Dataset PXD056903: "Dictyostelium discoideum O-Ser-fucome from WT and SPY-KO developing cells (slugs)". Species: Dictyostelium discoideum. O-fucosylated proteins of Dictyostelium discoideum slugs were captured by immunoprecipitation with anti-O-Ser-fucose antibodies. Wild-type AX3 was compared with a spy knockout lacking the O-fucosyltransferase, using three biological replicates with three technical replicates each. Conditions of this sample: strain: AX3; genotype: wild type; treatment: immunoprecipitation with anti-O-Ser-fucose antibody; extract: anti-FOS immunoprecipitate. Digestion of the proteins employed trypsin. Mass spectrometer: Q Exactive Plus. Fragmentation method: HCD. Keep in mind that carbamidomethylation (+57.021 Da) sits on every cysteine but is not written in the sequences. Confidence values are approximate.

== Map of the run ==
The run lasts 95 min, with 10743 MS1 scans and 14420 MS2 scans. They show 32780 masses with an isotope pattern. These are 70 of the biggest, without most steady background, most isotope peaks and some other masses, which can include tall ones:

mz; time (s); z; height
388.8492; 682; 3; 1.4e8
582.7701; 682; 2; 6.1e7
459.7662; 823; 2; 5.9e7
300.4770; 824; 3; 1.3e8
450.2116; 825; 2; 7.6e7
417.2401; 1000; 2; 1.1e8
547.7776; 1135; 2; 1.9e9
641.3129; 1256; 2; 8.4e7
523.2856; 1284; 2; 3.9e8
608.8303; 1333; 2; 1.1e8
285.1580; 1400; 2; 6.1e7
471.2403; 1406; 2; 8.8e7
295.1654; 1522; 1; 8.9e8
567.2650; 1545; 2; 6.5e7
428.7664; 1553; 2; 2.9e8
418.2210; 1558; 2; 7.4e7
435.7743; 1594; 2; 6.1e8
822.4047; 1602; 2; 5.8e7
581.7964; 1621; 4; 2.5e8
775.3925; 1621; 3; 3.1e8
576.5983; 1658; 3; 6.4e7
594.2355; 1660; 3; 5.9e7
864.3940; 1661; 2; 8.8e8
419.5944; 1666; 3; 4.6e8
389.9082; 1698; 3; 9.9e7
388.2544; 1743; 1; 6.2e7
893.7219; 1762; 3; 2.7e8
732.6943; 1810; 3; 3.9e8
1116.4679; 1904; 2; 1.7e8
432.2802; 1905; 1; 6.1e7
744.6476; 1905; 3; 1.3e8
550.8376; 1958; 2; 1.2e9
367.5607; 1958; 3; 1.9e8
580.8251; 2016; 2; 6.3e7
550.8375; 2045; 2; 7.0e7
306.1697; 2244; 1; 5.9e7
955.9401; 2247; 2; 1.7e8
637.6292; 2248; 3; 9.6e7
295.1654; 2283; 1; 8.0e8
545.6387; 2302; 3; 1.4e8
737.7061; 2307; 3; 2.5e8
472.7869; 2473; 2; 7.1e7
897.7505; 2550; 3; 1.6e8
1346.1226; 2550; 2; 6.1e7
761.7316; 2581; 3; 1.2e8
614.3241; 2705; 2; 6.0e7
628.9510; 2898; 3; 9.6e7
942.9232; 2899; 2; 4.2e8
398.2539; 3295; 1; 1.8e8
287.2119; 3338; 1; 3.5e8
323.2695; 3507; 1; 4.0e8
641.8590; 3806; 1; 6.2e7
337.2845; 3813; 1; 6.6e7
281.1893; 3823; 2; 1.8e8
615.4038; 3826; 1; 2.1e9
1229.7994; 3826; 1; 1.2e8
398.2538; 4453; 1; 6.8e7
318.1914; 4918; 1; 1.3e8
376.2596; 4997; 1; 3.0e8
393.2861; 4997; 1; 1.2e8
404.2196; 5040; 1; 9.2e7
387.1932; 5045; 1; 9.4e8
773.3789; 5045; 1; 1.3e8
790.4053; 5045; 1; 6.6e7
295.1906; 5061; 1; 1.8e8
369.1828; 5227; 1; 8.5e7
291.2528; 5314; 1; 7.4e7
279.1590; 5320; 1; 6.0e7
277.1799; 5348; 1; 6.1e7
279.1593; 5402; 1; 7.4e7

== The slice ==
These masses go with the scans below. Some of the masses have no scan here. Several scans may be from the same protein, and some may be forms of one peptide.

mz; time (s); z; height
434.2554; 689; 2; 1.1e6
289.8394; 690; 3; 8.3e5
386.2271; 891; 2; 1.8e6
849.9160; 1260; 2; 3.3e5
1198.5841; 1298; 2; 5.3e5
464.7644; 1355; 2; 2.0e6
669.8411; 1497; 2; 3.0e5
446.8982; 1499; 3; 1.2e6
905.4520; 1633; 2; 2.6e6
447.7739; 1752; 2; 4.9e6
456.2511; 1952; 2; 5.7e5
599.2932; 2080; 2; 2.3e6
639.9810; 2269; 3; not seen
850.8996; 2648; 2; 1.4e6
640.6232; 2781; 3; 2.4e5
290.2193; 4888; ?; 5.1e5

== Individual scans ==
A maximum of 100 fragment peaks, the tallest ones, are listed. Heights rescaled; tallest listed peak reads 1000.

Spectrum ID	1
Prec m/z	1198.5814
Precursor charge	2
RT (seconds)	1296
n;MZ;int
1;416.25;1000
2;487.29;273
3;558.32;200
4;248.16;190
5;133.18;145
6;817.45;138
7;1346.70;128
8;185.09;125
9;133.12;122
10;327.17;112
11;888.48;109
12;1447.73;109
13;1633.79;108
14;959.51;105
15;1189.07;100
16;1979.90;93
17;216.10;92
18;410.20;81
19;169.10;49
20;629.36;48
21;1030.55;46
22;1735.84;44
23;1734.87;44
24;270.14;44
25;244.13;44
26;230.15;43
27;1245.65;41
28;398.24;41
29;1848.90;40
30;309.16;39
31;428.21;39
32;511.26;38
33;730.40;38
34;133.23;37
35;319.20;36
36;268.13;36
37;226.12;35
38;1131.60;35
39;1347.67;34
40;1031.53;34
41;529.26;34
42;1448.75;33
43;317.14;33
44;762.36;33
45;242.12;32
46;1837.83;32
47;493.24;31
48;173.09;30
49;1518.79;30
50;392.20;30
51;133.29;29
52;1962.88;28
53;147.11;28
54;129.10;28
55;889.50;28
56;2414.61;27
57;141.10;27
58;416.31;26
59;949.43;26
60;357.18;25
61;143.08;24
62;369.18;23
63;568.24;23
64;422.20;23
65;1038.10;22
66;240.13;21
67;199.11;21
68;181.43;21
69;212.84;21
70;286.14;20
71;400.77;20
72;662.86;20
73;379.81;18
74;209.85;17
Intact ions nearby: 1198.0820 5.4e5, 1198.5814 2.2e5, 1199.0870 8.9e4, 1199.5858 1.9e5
Fragment ions: 147.11 is y1, 248.16 is y2, 319.20 is y3, 416.25 is y4, 487.29 is y5, 558.32 is y6, 629.36 is y7, 730.40 is y8, 817.45 is y9, 888.48 is y10, 959.51 is y11, 1030.55 is y12, 1131.60 is y13, 1245.65 is y14, 1346.70 is y15, 1447.73 is y16, 1518.79 is y17, 1633.79 is y18, 1734.87 is y19, 1848.90 is y20, 143.08 is b2, 244.13 is b3, 762.36 is b8, 1837.83 is b20, 1979.90 is b22, 129.10 is y1-H2O, 230.15 is y2-H2O, 398.24 is y4-H2O, 226.12 is b3-H2O, 327.17 is b4-H2O, 428.21 is b5-H2O, 529.26 is b6-H2O, 1962.88 is b22-NH3, 1189.07 is p-H2O++, 141.10 is int(AP-CO), 169.10 is int(AP), 173.09 is int(AT), 216.10 is int(TN), 240.13 is int(AAP), 270.14 is int(PAT), 317.14 is int(TTN)
Ranking: {"AATTTTNTDATTNTAAASTAAAPATK picked at isotope +1": "secure, 99%"}
Protein: RNA-binding region RNP-1 domain-containing protein (DDB_G0284167, Q54Q30)

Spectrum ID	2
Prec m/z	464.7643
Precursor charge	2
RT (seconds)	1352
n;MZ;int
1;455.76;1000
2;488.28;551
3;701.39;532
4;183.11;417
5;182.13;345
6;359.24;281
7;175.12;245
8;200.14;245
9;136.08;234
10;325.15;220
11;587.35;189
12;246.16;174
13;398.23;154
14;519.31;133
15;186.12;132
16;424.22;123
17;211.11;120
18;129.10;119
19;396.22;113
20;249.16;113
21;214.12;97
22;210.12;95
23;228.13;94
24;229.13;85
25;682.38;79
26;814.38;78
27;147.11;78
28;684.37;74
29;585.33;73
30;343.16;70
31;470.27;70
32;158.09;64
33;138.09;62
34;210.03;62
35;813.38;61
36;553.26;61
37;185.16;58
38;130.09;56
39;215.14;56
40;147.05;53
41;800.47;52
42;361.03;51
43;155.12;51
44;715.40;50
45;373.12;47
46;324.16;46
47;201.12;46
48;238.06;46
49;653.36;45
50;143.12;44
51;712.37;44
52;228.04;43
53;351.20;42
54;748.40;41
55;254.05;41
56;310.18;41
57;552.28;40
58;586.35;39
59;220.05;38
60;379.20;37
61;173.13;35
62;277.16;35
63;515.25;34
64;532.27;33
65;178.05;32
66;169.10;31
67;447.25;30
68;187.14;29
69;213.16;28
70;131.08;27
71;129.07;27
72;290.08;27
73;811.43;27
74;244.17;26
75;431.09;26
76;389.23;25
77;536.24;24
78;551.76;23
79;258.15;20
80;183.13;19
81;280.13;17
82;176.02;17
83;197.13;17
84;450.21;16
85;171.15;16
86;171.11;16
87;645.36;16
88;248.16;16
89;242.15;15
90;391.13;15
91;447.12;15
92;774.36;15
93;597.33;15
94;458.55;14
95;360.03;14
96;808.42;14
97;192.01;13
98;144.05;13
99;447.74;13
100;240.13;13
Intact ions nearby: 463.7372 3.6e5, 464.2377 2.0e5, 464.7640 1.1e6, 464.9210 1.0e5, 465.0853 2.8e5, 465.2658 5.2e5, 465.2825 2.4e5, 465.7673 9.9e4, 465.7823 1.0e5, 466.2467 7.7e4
Fragment ions: 175.12 is y1, 246.16 is y2, 359.24 is y3, 488.28 is y4, 587.35 is y5, 701.39 is y6, 351.20 is y6++, 800.47 is y7, 228.13 is b2, 158.09 is y1-NH3, 229.13 is y2-NH3, 470.27 is y4-H2O, 684.37 is y6-NH3, 210.12 is b2-H2O, 211.11 is b2-NH3, 324.16 is b3-H2O, 325.15 is b3-NH3, 424.22 is b4-NH3, 552.28 is b5-H2O, 553.26 is b5-NH3, 200.14 is a2, 455.76 is p-H2O++, 186.12 is int(VN-CO), 214.12 is int(VN), 343.16 is int(NVE)
Ranking: {"QVNVEIAR": "secure, 99%"}
Protein: RNA-binding region RNP-1 domain-containing protein (DDB_G0284167, Q54Q30)

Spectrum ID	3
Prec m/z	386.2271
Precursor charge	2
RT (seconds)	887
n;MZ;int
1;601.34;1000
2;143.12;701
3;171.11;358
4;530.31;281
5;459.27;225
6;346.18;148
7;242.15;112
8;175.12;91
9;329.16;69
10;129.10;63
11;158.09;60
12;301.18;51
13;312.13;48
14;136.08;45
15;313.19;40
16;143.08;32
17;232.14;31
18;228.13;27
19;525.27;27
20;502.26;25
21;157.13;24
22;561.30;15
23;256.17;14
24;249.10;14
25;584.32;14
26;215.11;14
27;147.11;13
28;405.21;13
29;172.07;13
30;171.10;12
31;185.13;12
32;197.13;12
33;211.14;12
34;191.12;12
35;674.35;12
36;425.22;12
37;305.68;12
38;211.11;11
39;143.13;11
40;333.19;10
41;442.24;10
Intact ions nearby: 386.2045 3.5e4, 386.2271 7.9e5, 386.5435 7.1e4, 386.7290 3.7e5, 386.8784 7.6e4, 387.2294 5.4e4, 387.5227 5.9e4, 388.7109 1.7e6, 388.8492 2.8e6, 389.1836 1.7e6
Fragment ions: 175.12 is y1, 232.14 is y2, 346.18 is y3, 459.27 is y4, 530.31 is y5, 601.34 is y6, 301.18 is y6++, 171.11 is b2, 242.15 is b3, 313.19 is b4, 158.09 is y1-NH3, 215.11 is y2-NH3, 329.16 is y3-NH3, 442.24 is y4-NH3, 584.32 is y6-NH3, 143.12 is a2, 143.08 is int(AA), 157.13 is int(AI-CO), 172.07 is int(NG), 185.13 is int(AI), 228.13 is int(IN), 256.17 is int(AAI)
Ranking: {"AVAAINGR": "secure, 99%"}
Protein: RNA-binding region RNP-1 domain-containing protein (DDB_G0284167, Q54Q30)

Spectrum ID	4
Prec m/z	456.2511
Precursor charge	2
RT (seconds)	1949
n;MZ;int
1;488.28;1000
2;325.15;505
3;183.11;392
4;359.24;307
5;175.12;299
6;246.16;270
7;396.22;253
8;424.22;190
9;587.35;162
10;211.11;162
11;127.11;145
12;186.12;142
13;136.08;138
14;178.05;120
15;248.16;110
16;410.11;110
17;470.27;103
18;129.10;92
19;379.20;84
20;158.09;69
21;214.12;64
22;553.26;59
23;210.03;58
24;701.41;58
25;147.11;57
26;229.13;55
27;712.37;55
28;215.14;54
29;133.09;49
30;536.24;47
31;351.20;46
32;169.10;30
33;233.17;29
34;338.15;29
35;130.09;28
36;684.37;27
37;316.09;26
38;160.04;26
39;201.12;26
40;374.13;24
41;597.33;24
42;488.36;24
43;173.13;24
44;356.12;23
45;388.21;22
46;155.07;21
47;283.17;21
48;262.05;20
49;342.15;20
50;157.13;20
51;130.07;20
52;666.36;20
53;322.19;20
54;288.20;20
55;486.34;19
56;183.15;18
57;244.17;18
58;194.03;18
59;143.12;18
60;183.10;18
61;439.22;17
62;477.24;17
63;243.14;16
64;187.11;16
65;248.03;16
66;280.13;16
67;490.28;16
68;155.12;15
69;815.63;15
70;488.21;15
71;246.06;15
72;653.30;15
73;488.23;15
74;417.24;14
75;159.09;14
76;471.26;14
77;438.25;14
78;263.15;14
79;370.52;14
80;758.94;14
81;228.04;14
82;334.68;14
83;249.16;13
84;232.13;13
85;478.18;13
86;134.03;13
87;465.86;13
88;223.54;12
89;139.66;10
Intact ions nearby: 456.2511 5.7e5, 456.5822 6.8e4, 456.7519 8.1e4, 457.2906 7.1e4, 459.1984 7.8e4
Compared with scan 2, this peptide measures about 17.03 Da lighter. The peaks in common include that scan's y1, y2, y3, y4, y5 and y6++. Moved by the same mass: that scan's b2 to 211.11.
Fragment ions: 175.12 is y1, 246.16 is y2, 359.24 is y3, 488.28 is y4, 587.35 is y5, 351.20 is y6++, 211.11 is b2, 325.15 is b3, 424.22 is b4, 553.26 is b5, 158.09 is y1-NH3, 229.13 is y2-NH3, 470.27 is y4-H2O, 684.37 is y6-NH3, 536.24 is b5-NH3, 183.11 is a2, 396.22 is a4, 186.12 is int(VN-CO), 214.12 is int(VN), 215.14 is int(EI-CO), 243.14 is int(EI)
Ranking: {"[-17.0265]-QVNVEIAR": "secure, 99%"}
Protein: RNA-binding region RNP-1 domain-containing protein (DDB_G0284167, Q54Q30)

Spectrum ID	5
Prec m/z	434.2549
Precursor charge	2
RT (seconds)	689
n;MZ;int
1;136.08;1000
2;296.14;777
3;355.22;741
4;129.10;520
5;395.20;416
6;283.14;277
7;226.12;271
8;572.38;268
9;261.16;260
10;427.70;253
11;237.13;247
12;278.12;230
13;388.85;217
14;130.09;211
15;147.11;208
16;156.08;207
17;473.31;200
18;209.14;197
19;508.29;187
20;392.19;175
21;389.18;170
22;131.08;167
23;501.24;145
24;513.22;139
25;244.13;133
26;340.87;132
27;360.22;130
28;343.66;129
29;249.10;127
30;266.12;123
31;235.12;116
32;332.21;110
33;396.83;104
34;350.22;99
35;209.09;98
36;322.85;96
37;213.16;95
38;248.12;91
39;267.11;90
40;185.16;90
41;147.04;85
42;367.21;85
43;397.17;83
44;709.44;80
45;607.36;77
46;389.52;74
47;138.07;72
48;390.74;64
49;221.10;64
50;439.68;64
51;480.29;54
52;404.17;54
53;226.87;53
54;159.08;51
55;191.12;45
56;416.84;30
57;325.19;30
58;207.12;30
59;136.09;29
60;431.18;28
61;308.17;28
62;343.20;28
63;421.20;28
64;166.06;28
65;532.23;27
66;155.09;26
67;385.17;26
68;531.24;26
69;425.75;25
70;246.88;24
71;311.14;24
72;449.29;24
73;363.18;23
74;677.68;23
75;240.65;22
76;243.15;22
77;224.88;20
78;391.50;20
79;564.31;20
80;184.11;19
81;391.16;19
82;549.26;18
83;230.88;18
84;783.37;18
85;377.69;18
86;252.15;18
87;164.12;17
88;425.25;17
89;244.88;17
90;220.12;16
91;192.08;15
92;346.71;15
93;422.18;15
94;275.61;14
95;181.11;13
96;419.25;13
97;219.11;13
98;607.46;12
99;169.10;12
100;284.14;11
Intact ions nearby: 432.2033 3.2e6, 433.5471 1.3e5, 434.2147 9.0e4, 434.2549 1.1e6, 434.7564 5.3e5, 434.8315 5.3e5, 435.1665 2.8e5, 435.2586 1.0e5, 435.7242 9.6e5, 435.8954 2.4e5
Fragment ions: 147.11 is y1, 261.16 is y2, 360.22 is y3, 473.31 is y4, 572.38 is y5, 709.44 is y6, 355.22 is y6++, 390.74 is y7++, 159.08 is b2, 296.14 is b3, 395.20 is b4, 508.29 is b5, 607.36 is b6, 129.10 is y1-H2O, 130.09 is y1-NH3, 243.15 is y2-H2O, 244.13 is y2-NH3, 343.20 is y3-NH3, 346.71 is y6-NH3++, 278.12 is b3-H2O, 131.08 is a2, 367.21 is a4, 480.29 is a5, 425.25 is p-H2O++, 308.17 is int(AHV), 350.22 is int(HVI)
Ranking: {"SAHVIVNK": "secure, 99%"}
Protein: RNA-binding region RNP-1 domain-containing protein (DDB_G0284167, Q54Q30)

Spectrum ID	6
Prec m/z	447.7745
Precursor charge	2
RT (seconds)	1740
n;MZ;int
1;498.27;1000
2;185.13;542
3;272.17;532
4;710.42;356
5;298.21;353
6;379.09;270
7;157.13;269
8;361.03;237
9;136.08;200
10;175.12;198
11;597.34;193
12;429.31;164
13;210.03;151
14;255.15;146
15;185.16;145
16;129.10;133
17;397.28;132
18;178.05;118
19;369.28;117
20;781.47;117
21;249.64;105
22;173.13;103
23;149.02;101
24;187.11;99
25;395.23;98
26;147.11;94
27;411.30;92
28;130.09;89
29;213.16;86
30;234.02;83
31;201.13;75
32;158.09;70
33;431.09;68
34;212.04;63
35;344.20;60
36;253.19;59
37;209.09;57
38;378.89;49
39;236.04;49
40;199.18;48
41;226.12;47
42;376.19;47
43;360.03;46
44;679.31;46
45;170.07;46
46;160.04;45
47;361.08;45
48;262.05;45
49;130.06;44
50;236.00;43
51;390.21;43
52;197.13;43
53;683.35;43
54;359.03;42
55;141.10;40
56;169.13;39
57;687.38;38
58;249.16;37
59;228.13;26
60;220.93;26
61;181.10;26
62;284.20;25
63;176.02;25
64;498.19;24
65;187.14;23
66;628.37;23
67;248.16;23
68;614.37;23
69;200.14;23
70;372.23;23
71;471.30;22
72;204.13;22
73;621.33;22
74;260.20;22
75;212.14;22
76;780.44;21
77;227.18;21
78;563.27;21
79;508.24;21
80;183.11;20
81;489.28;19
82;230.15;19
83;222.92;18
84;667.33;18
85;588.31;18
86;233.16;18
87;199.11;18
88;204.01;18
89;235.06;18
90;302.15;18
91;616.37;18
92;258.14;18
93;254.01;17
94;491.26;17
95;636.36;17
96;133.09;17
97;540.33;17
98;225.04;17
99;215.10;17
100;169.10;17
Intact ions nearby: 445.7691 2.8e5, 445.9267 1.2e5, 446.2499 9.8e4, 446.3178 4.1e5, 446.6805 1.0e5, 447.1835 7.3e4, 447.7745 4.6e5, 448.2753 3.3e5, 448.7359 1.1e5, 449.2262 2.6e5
Fragment ions: 175.12 is y1, 272.17 is y2, 498.27 is y4, 249.64 is y4++, 597.34 is y5, 710.42 is y6, 185.13 is b2, 298.21 is b3, 397.28 is b4, 158.09 is y1-NH3, 255.15 is y2-NH3, 157.13 is a2, 369.28 is a4, 169.13 is int(VP-CO), 185.16 is int(LV-CO), 197.13 is int(VP), 213.16 is int(LV), 284.20 is int(ALV)
Ranking: {"IALVPEPR": "secure, 99%"}
Protein: RNA-binding region RNP-1 domain-containing protein (DDB_G0284167, Q54Q30)

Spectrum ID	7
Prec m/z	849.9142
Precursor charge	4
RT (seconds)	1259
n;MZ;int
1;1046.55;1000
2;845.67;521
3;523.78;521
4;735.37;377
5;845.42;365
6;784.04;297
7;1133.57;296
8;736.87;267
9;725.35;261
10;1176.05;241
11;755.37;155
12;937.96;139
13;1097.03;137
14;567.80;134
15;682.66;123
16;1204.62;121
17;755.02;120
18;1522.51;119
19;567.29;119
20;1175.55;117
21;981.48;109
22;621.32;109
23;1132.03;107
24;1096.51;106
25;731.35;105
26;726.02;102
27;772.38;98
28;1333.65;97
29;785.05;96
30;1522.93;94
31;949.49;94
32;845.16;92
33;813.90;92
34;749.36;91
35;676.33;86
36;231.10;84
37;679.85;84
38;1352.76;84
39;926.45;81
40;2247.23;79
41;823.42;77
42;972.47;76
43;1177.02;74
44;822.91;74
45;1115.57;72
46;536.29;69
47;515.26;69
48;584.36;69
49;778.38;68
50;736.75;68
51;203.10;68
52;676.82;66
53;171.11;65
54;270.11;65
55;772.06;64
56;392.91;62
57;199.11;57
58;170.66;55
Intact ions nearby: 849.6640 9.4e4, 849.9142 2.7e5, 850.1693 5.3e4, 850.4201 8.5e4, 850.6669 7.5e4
Fragment ions: 621.32 is y6, 735.37 is y7, 949.49 is y9, 1046.55 is y10, 523.78 is y10++, 1133.57 is y11, 567.29 is y11++, 1204.62 is y12, 1333.65 is y13, 584.36 is b5, 536.29 is b10++, 679.85 is b13++, 736.87 is b14++, 772.38 is b15++, 515.26 is b15+++, 822.91 is b16++, 937.96 is b18++, 981.48 is b19++, 1096.51 is b21++, 731.35 is b21+++, 1132.03 is b22++, 755.02 is b22+++, 1175.55 is b23++, 784.04 is b23+++, 1115.57 is y11-H2O, 813.90 is b16-H2O++, 972.47 is b19-H2O++, 845.16 is p-H2O++++, 845.42 is p-NH3++++, 171.11 is int(TP-CO), 199.11 is int(TP), 203.10 is int(TT), 231.10 is int(TE), 567.80 is y11++ isotope, 845.67 is p-NH3++++ isotope, 1176.05 is b23++ isotope
Ranking: {"TRTPKPTSTTTGENATTESTEASPTLNGNTTTK picked at isotope +1": "probable, 90%"}
Protein: RNA-binding region RNP-1 domain-containing protein (DDB_G0284167, Q54Q30)

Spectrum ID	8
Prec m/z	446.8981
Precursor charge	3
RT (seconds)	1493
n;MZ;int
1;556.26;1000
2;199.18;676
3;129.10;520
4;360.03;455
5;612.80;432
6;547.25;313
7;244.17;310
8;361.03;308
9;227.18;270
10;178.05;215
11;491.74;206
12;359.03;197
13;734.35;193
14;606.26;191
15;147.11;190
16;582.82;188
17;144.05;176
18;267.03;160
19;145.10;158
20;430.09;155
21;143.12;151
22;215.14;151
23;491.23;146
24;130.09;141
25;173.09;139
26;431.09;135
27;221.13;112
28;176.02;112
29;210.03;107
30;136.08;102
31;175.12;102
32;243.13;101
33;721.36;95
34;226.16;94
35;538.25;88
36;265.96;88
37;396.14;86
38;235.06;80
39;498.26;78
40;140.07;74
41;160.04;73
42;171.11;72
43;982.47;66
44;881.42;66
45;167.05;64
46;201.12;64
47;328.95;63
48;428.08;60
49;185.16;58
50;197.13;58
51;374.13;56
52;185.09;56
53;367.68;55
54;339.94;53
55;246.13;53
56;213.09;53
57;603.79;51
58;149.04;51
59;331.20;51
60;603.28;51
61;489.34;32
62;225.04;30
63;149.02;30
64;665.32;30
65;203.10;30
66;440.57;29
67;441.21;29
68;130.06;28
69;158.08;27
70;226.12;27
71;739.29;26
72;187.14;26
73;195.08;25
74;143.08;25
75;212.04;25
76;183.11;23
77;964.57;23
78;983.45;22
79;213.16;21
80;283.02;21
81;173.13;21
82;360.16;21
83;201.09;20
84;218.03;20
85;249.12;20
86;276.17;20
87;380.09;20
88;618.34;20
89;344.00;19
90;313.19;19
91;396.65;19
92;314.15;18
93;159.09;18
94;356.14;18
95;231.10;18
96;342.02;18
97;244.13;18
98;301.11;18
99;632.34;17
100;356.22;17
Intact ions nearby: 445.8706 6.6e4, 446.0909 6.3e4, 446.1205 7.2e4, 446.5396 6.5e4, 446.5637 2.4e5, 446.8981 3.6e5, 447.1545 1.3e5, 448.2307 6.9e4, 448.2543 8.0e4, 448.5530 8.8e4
Fragment ions: 147.11 is y1, 244.17 is y2, 331.20 is y3, 491.23 is y4, 606.26 is y5, 734.35 is y6, 367.68 is y6++, 881.42 is y7, 441.21 is y7++, 982.47 is y8, 491.74 is y8++, 556.26 is y9++, 612.80 is y10++, 227.18 is b2, 356.22 is b3, 129.10 is y1-H2O, 130.09 is y1-NH3, 226.16 is y2-H2O, 313.19 is y3-H2O, 547.25 is y9-H2O++, 603.79 is y10-H2O++, 199.18 is a2, 440.57 is p-H2O+++, 185.09 is int(SP), 203.10 is int(ET-CO), 213.09 is int(ET-H2O), 215.14 is int(LE-CO), 221.13 is int(TF-CO), 231.10 is int(ET), 243.13 is int(LE), 244.13 is int(KD), 249.12 is int(TF), 276.17 is int(FK)
Ranking: {"LLETFKDCSPK picked at isotope +1": "secure, 99%"}
Protein: RNA-binding region RNP-1 domain-containing protein (DDB_G0284167, Q54Q30)

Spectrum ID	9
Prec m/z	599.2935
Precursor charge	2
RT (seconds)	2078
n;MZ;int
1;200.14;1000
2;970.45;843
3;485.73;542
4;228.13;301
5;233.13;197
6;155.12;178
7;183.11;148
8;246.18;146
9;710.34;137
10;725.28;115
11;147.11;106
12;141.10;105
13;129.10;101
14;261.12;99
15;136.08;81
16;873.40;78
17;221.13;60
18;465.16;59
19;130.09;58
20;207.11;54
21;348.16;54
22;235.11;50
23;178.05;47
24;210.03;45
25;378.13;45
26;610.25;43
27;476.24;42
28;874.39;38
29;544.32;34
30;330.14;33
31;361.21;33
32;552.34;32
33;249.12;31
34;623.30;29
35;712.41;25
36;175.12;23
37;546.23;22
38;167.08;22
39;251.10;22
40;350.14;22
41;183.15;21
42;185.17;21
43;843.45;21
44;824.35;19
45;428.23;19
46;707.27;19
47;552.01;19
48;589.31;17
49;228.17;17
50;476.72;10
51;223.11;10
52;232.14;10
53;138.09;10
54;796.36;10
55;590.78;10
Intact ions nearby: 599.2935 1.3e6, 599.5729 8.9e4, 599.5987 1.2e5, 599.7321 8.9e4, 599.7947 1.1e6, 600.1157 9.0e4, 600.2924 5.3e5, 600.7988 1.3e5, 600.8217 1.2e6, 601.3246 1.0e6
Fragment ions: 147.11 is y1, 246.18 is y2, 361.21 is y3, 476.24 is y4, 623.30 is y5, 710.34 is y6, 873.40 is y7, 970.45 is y8, 485.73 is y8++, 228.13 is b2, 129.10 is y1-H2O, 130.09 is y1-NH3, 228.17 is y2-H2O, 476.72 is y8-H2O++, 200.14 is a2, 590.78 is p-NH3++, 207.11 is int(SF-CO), 223.11 is int(YS-CO), 233.13 is int(PY-CO), 235.11 is int(SF), 251.10 is int(YS), 261.12 is int(PY), 330.14 is int(PYS-H2O), 348.16 is int(PYS), 350.14 is int(SFD), 378.13 is int(FDD), 465.16 is int(SFDD), 610.25 is int(PYSFD), 725.28 is int(PYSFDD), 136.08 is imm. Y
Ranking: {"NIPYSFDDVK": "secure, 99%"}
Protein: RNA-binding region RNP-1 domain-containing protein (DDB_G0284167, Q54Q30)

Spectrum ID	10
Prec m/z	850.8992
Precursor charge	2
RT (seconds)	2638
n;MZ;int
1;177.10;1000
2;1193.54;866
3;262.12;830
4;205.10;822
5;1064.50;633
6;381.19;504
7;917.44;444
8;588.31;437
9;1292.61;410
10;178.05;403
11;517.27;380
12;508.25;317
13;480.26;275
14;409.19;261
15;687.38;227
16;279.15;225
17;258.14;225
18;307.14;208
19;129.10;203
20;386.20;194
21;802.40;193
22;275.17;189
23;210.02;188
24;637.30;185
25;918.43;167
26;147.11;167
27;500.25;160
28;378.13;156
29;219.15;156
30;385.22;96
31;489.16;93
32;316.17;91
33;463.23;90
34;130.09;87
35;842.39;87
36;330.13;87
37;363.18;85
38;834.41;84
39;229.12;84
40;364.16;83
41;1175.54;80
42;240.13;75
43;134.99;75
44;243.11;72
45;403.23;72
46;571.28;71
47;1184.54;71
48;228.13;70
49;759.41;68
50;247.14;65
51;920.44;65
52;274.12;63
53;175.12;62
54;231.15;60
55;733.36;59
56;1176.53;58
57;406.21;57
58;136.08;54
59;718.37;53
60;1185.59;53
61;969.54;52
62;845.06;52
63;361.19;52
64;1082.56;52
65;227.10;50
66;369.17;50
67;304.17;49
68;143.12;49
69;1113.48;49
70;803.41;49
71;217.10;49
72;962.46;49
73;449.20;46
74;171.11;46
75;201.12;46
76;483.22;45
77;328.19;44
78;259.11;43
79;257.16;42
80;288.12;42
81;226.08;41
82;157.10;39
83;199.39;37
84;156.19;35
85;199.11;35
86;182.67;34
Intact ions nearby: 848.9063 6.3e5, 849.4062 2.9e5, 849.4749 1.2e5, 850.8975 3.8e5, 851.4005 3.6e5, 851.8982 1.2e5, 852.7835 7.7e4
Fragment ions: 147.11 is y1, 275.17 is y2, 403.23 is y3, 517.27 is y4, 588.31 is y5, 687.38 is y6, 802.40 is y7, 917.44 is y8, 1064.50 is y9, 1193.54 is y10, 1292.61 is y11, 205.10 is b2, 262.12 is b3, 409.19 is b4, 508.25 is b5, 637.30 is b6, 1113.48 is b10, 129.10 is y1-H2O, 130.09 is y1-NH3, 257.16 is y2-H2O, 258.14 is y2-NH3, 385.22 is y3-H2O, 386.20 is y3-NH3, 500.25 is y4-NH3, 571.28 is y5-NH3, 177.10 is a2, 381.19 is a4, 480.26 is a5, 842.39 is p-NH3++, 143.12 is int(VA-CO), 171.11 is int(VA), 201.12 is int(VE-CO), 219.15 is int(FV-CO), 229.12 is int(VE), 243.11 is int(NQ), 247.14 is int(FV), 304.17 is int(GFV), 330.13 is int(DDV), 378.13 is int(FDD)
Ranking: {"GFGFVEFDDVANQQK": "secure, 99%"}
Protein: RNA-binding region RNP-1 domain-containing protein (DDB_G0284167, Q54Q30)

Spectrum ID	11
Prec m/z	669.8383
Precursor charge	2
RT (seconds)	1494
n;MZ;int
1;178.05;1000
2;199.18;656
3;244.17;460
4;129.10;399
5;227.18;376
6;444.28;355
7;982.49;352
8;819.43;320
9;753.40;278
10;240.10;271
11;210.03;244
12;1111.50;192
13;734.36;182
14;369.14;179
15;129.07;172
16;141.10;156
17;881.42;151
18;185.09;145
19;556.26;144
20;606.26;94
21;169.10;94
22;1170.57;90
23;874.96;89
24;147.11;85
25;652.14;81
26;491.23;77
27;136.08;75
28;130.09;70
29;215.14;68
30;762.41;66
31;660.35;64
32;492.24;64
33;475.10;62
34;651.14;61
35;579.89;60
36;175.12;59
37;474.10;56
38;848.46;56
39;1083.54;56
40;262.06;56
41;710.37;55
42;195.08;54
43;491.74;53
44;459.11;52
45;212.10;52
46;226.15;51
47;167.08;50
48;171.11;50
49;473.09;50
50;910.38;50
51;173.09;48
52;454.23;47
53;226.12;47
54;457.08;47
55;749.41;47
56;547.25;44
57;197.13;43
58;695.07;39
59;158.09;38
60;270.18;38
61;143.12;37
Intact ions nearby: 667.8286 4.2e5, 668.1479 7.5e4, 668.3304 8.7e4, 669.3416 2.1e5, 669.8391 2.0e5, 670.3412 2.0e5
Fragment ions: 147.11 is y1, 244.17 is y2, 491.23 is y4, 606.26 is y5, 734.36 is y6, 881.42 is y7, 491.74 is y8++, 1111.50 is y9, 556.26 is y9++, 227.18 is b2, 129.10 is y1-H2O, 130.09 is y1-NH3, 226.15 is y2-H2O, 547.25 is y9-H2O++, 199.18 is a2, 660.35 is p-H2O++, 492.24 is y8++ isotope
Ranking: {"LLETFKDCSPK picked at isotope +1": "probable, 90%"}
Protein: RNA-binding region RNP-1 domain-containing protein (DDB_G0284167, Q54Q30)

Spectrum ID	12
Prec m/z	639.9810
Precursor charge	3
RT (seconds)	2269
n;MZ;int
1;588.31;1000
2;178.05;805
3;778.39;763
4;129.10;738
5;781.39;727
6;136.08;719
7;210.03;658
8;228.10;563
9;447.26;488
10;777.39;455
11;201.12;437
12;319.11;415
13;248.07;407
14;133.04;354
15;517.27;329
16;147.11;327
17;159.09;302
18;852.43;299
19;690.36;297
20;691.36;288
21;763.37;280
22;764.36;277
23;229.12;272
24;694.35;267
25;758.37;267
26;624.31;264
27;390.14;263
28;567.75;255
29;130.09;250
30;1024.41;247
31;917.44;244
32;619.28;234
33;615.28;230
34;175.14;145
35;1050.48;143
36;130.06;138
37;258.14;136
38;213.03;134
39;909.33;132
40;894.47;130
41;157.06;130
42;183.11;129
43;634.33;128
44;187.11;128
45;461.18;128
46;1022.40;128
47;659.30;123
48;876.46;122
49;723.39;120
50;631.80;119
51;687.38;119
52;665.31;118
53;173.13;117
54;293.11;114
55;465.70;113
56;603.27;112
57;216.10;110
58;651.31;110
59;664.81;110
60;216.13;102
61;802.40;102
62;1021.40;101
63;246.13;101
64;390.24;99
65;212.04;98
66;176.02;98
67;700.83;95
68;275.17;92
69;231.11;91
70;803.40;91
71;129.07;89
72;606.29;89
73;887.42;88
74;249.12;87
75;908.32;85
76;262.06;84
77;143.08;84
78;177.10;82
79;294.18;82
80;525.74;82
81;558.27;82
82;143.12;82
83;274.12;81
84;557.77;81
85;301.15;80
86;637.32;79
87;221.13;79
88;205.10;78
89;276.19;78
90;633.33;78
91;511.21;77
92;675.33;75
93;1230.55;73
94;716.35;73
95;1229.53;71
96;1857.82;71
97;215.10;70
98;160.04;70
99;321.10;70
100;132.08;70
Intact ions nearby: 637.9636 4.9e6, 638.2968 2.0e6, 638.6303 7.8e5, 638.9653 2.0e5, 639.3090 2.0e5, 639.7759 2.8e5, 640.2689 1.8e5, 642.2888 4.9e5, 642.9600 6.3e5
Fragment ions: 147.11 is y1, 275.17 is y2, 517.27 is y4, 588.31 is y5, 687.38 is y6, 802.40 is y7, 917.44 is y8, 216.13 is b2, 624.31 is b6, 723.39 is b7, 852.43 is b8, 557.77 is b10++, 1229.53 is b11, 615.28 is b11++, 664.81 is b12++, 129.10 is y1-H2O, 130.09 is y1-NH3, 258.14 is y2-NH3, 606.29 is b6-H2O, 558.27 is b10++ isotope, 665.31 is b12++ isotope
Ranking: {"SKGFGFVEFDDVANQQK picked at isotope +2": "secure, 99%"}
Protein: RNA-binding region RNP-1 domain-containing protein (DDB_G0284167, Q54Q30)

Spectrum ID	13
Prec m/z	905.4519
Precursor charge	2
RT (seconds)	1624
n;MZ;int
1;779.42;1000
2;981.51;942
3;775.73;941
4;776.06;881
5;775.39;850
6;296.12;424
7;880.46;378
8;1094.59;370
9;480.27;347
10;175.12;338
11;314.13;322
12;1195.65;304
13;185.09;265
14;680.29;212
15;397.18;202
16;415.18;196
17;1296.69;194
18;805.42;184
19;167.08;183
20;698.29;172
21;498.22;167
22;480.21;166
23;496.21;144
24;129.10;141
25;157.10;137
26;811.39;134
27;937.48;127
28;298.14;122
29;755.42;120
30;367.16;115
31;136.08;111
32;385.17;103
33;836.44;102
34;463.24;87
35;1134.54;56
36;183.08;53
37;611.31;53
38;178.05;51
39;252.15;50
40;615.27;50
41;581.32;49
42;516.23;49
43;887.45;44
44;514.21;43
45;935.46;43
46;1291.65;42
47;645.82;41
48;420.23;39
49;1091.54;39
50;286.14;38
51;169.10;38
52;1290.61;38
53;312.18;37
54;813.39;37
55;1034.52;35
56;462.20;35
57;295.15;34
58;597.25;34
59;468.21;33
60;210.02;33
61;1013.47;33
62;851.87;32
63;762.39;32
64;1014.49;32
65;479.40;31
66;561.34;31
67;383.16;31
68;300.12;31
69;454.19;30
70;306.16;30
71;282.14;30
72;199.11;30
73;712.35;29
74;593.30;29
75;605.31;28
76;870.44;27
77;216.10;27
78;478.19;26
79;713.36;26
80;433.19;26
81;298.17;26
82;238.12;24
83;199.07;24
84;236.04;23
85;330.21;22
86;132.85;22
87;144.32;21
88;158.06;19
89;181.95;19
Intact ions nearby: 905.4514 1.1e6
Fragment ions: 175.12 is y1, 312.18 is y2, 480.27 is y4, 581.32 is y5, 779.42 is y7, 880.46 is y8, 981.51 is y9, 1094.59 is y10, 1195.65 is y11, 1296.69 is y12, 713.36 is y13++, 805.42 is y15++, 298.14 is b3, 385.17 is b4, 514.21 is b5, 615.27 is b6, 295.15 is y2-NH3, 463.24 is y4-NH3, 762.39 is y7-NH3, 183.08 is b2-H2O, 367.16 is b4-H2O, 496.21 is b5-H2O, 597.25 is b6-H2O, 698.29 is b7-H2O, 811.39 is b8-H2O, 1013.47 is b10-H2O, 157.10 is int(PS-CO), 167.08 is int(PS-H2O), 169.10 is int(AP), 185.09 is int(PS), 199.11 is int(TP), 296.12 is int(PSE-H2O), 306.16 is int(PAH), 314.13 is int(PSE), 415.18 is int(PSET), 516.23 is int(PSETT), 605.31 is int(PTTPAH)
Ranking: {"[+42.0106]-SAPSETTITTPTTPAHR": "secure, 99%"}
Protein: RNA-binding region RNP-1 domain-containing protein (DDB_G0284167, Q54Q30)

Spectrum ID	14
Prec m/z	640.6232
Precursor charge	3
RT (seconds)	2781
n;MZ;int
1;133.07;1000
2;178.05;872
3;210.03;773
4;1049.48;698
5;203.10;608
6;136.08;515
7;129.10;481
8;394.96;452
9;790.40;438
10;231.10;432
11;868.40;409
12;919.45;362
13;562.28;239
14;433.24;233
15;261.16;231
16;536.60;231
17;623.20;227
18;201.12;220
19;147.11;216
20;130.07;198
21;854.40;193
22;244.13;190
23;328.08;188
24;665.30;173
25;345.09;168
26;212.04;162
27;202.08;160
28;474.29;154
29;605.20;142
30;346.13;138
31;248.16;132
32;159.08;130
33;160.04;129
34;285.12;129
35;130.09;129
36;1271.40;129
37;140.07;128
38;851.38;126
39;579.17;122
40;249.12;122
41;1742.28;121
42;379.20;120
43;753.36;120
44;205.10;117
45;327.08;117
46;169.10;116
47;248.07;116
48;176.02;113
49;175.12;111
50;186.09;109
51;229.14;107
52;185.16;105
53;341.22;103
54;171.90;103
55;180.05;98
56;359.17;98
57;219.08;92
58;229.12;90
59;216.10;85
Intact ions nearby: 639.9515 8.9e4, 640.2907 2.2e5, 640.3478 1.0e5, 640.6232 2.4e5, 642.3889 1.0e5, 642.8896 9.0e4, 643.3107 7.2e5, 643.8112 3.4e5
Fragment ions: 147.11 is y1, 261.16 is y2, 433.24 is y4, 562.28 is y5, 790.40 is y7, 919.45 is y8, 202.08 is b2, 753.36 is b7, 868.40 is b8, 129.10 is y1-H2O, 130.09 is y1-NH3, 244.13 is y2-NH3, 285.12 is b3-H2O
Ranking: {"SNTFGFVDMEDLETANK picked at isotope +2": "secure, 99%"}
Protein: RNA-binding region RNP-1 domain-containing protein (DDB_G0284167, Q54Q30)

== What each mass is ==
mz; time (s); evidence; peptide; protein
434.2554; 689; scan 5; SAHVIVNK; RNA-binding region RNP-1 domain-containing protein (Q54Q30)
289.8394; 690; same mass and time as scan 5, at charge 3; SAHVIVNK; RNA-binding region RNP-1 domain-containing protein (Q54Q30)
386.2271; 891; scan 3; AVAAINGR; RNA-binding region RNP-1 domain-containing protein (Q54Q30)
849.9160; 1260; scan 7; TRTPKPTSTTTGENATTESTEASPTLNGNTTTK picked at isotope +1; RNA-binding region RNP-1 domain-containing protein (Q54Q30)
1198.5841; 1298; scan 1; AATTTTNTDATTNTAAASTAAAPATK picked at isotope +1; RNA-binding region RNP-1 domain-containing protein (Q54Q30)
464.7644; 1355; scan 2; QVNVEIAR; RNA-binding region RNP-1 domain-containing protein (Q54Q30)
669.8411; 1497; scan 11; LLETFKDCSPK picked at isotope +1; RNA-binding region RNP-1 domain-containing protein (Q54Q30)
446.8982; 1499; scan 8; LLETFKDCSPK picked at isotope +1; RNA-binding region RNP-1 domain-containing protein (Q54Q30)
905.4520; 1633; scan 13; [+42.0106]-SAPSETTITTPTTPAHR; RNA-binding region RNP-1 domain-containing protein (Q54Q30)
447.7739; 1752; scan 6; IALVPEPR; RNA-binding region RNP-1 domain-containing protein (Q54Q30)
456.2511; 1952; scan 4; [-17.0265]-QVNVEIAR; RNA-binding region RNP-1 domain-containing protein (Q54Q30)
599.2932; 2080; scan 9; NIPYSFDDVK; RNA-binding region RNP-1 domain-containing protein (Q54Q30)
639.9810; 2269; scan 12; SKGFGFVEFDDVANQQK picked at isotope +2; RNA-binding region RNP-1 domain-containing protein (Q54Q30)
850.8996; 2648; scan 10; GFGFVEFDDVANQQK; RNA-binding region RNP-1 domain-containing protein (Q54Q30)
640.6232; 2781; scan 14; SNTFGFVDMEDLETANK picked at isotope +2; RNA-binding region RNP-1 domain-containing protein (Q54Q30)
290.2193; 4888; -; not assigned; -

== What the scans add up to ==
- Scans 1, 2, 3, 4, 5, 6, 7, 8, 9, 10, 11, 12, 13 and 14: 12 peptides of RNA-binding region RNP-1 domain-containing protein (DDB_G0284167, Q54Q30). These scans cover residues 2-18, 55-79, 85-92, 108-140, 153-178, 206-234, 239-255 and 273-280 of its 293 residues.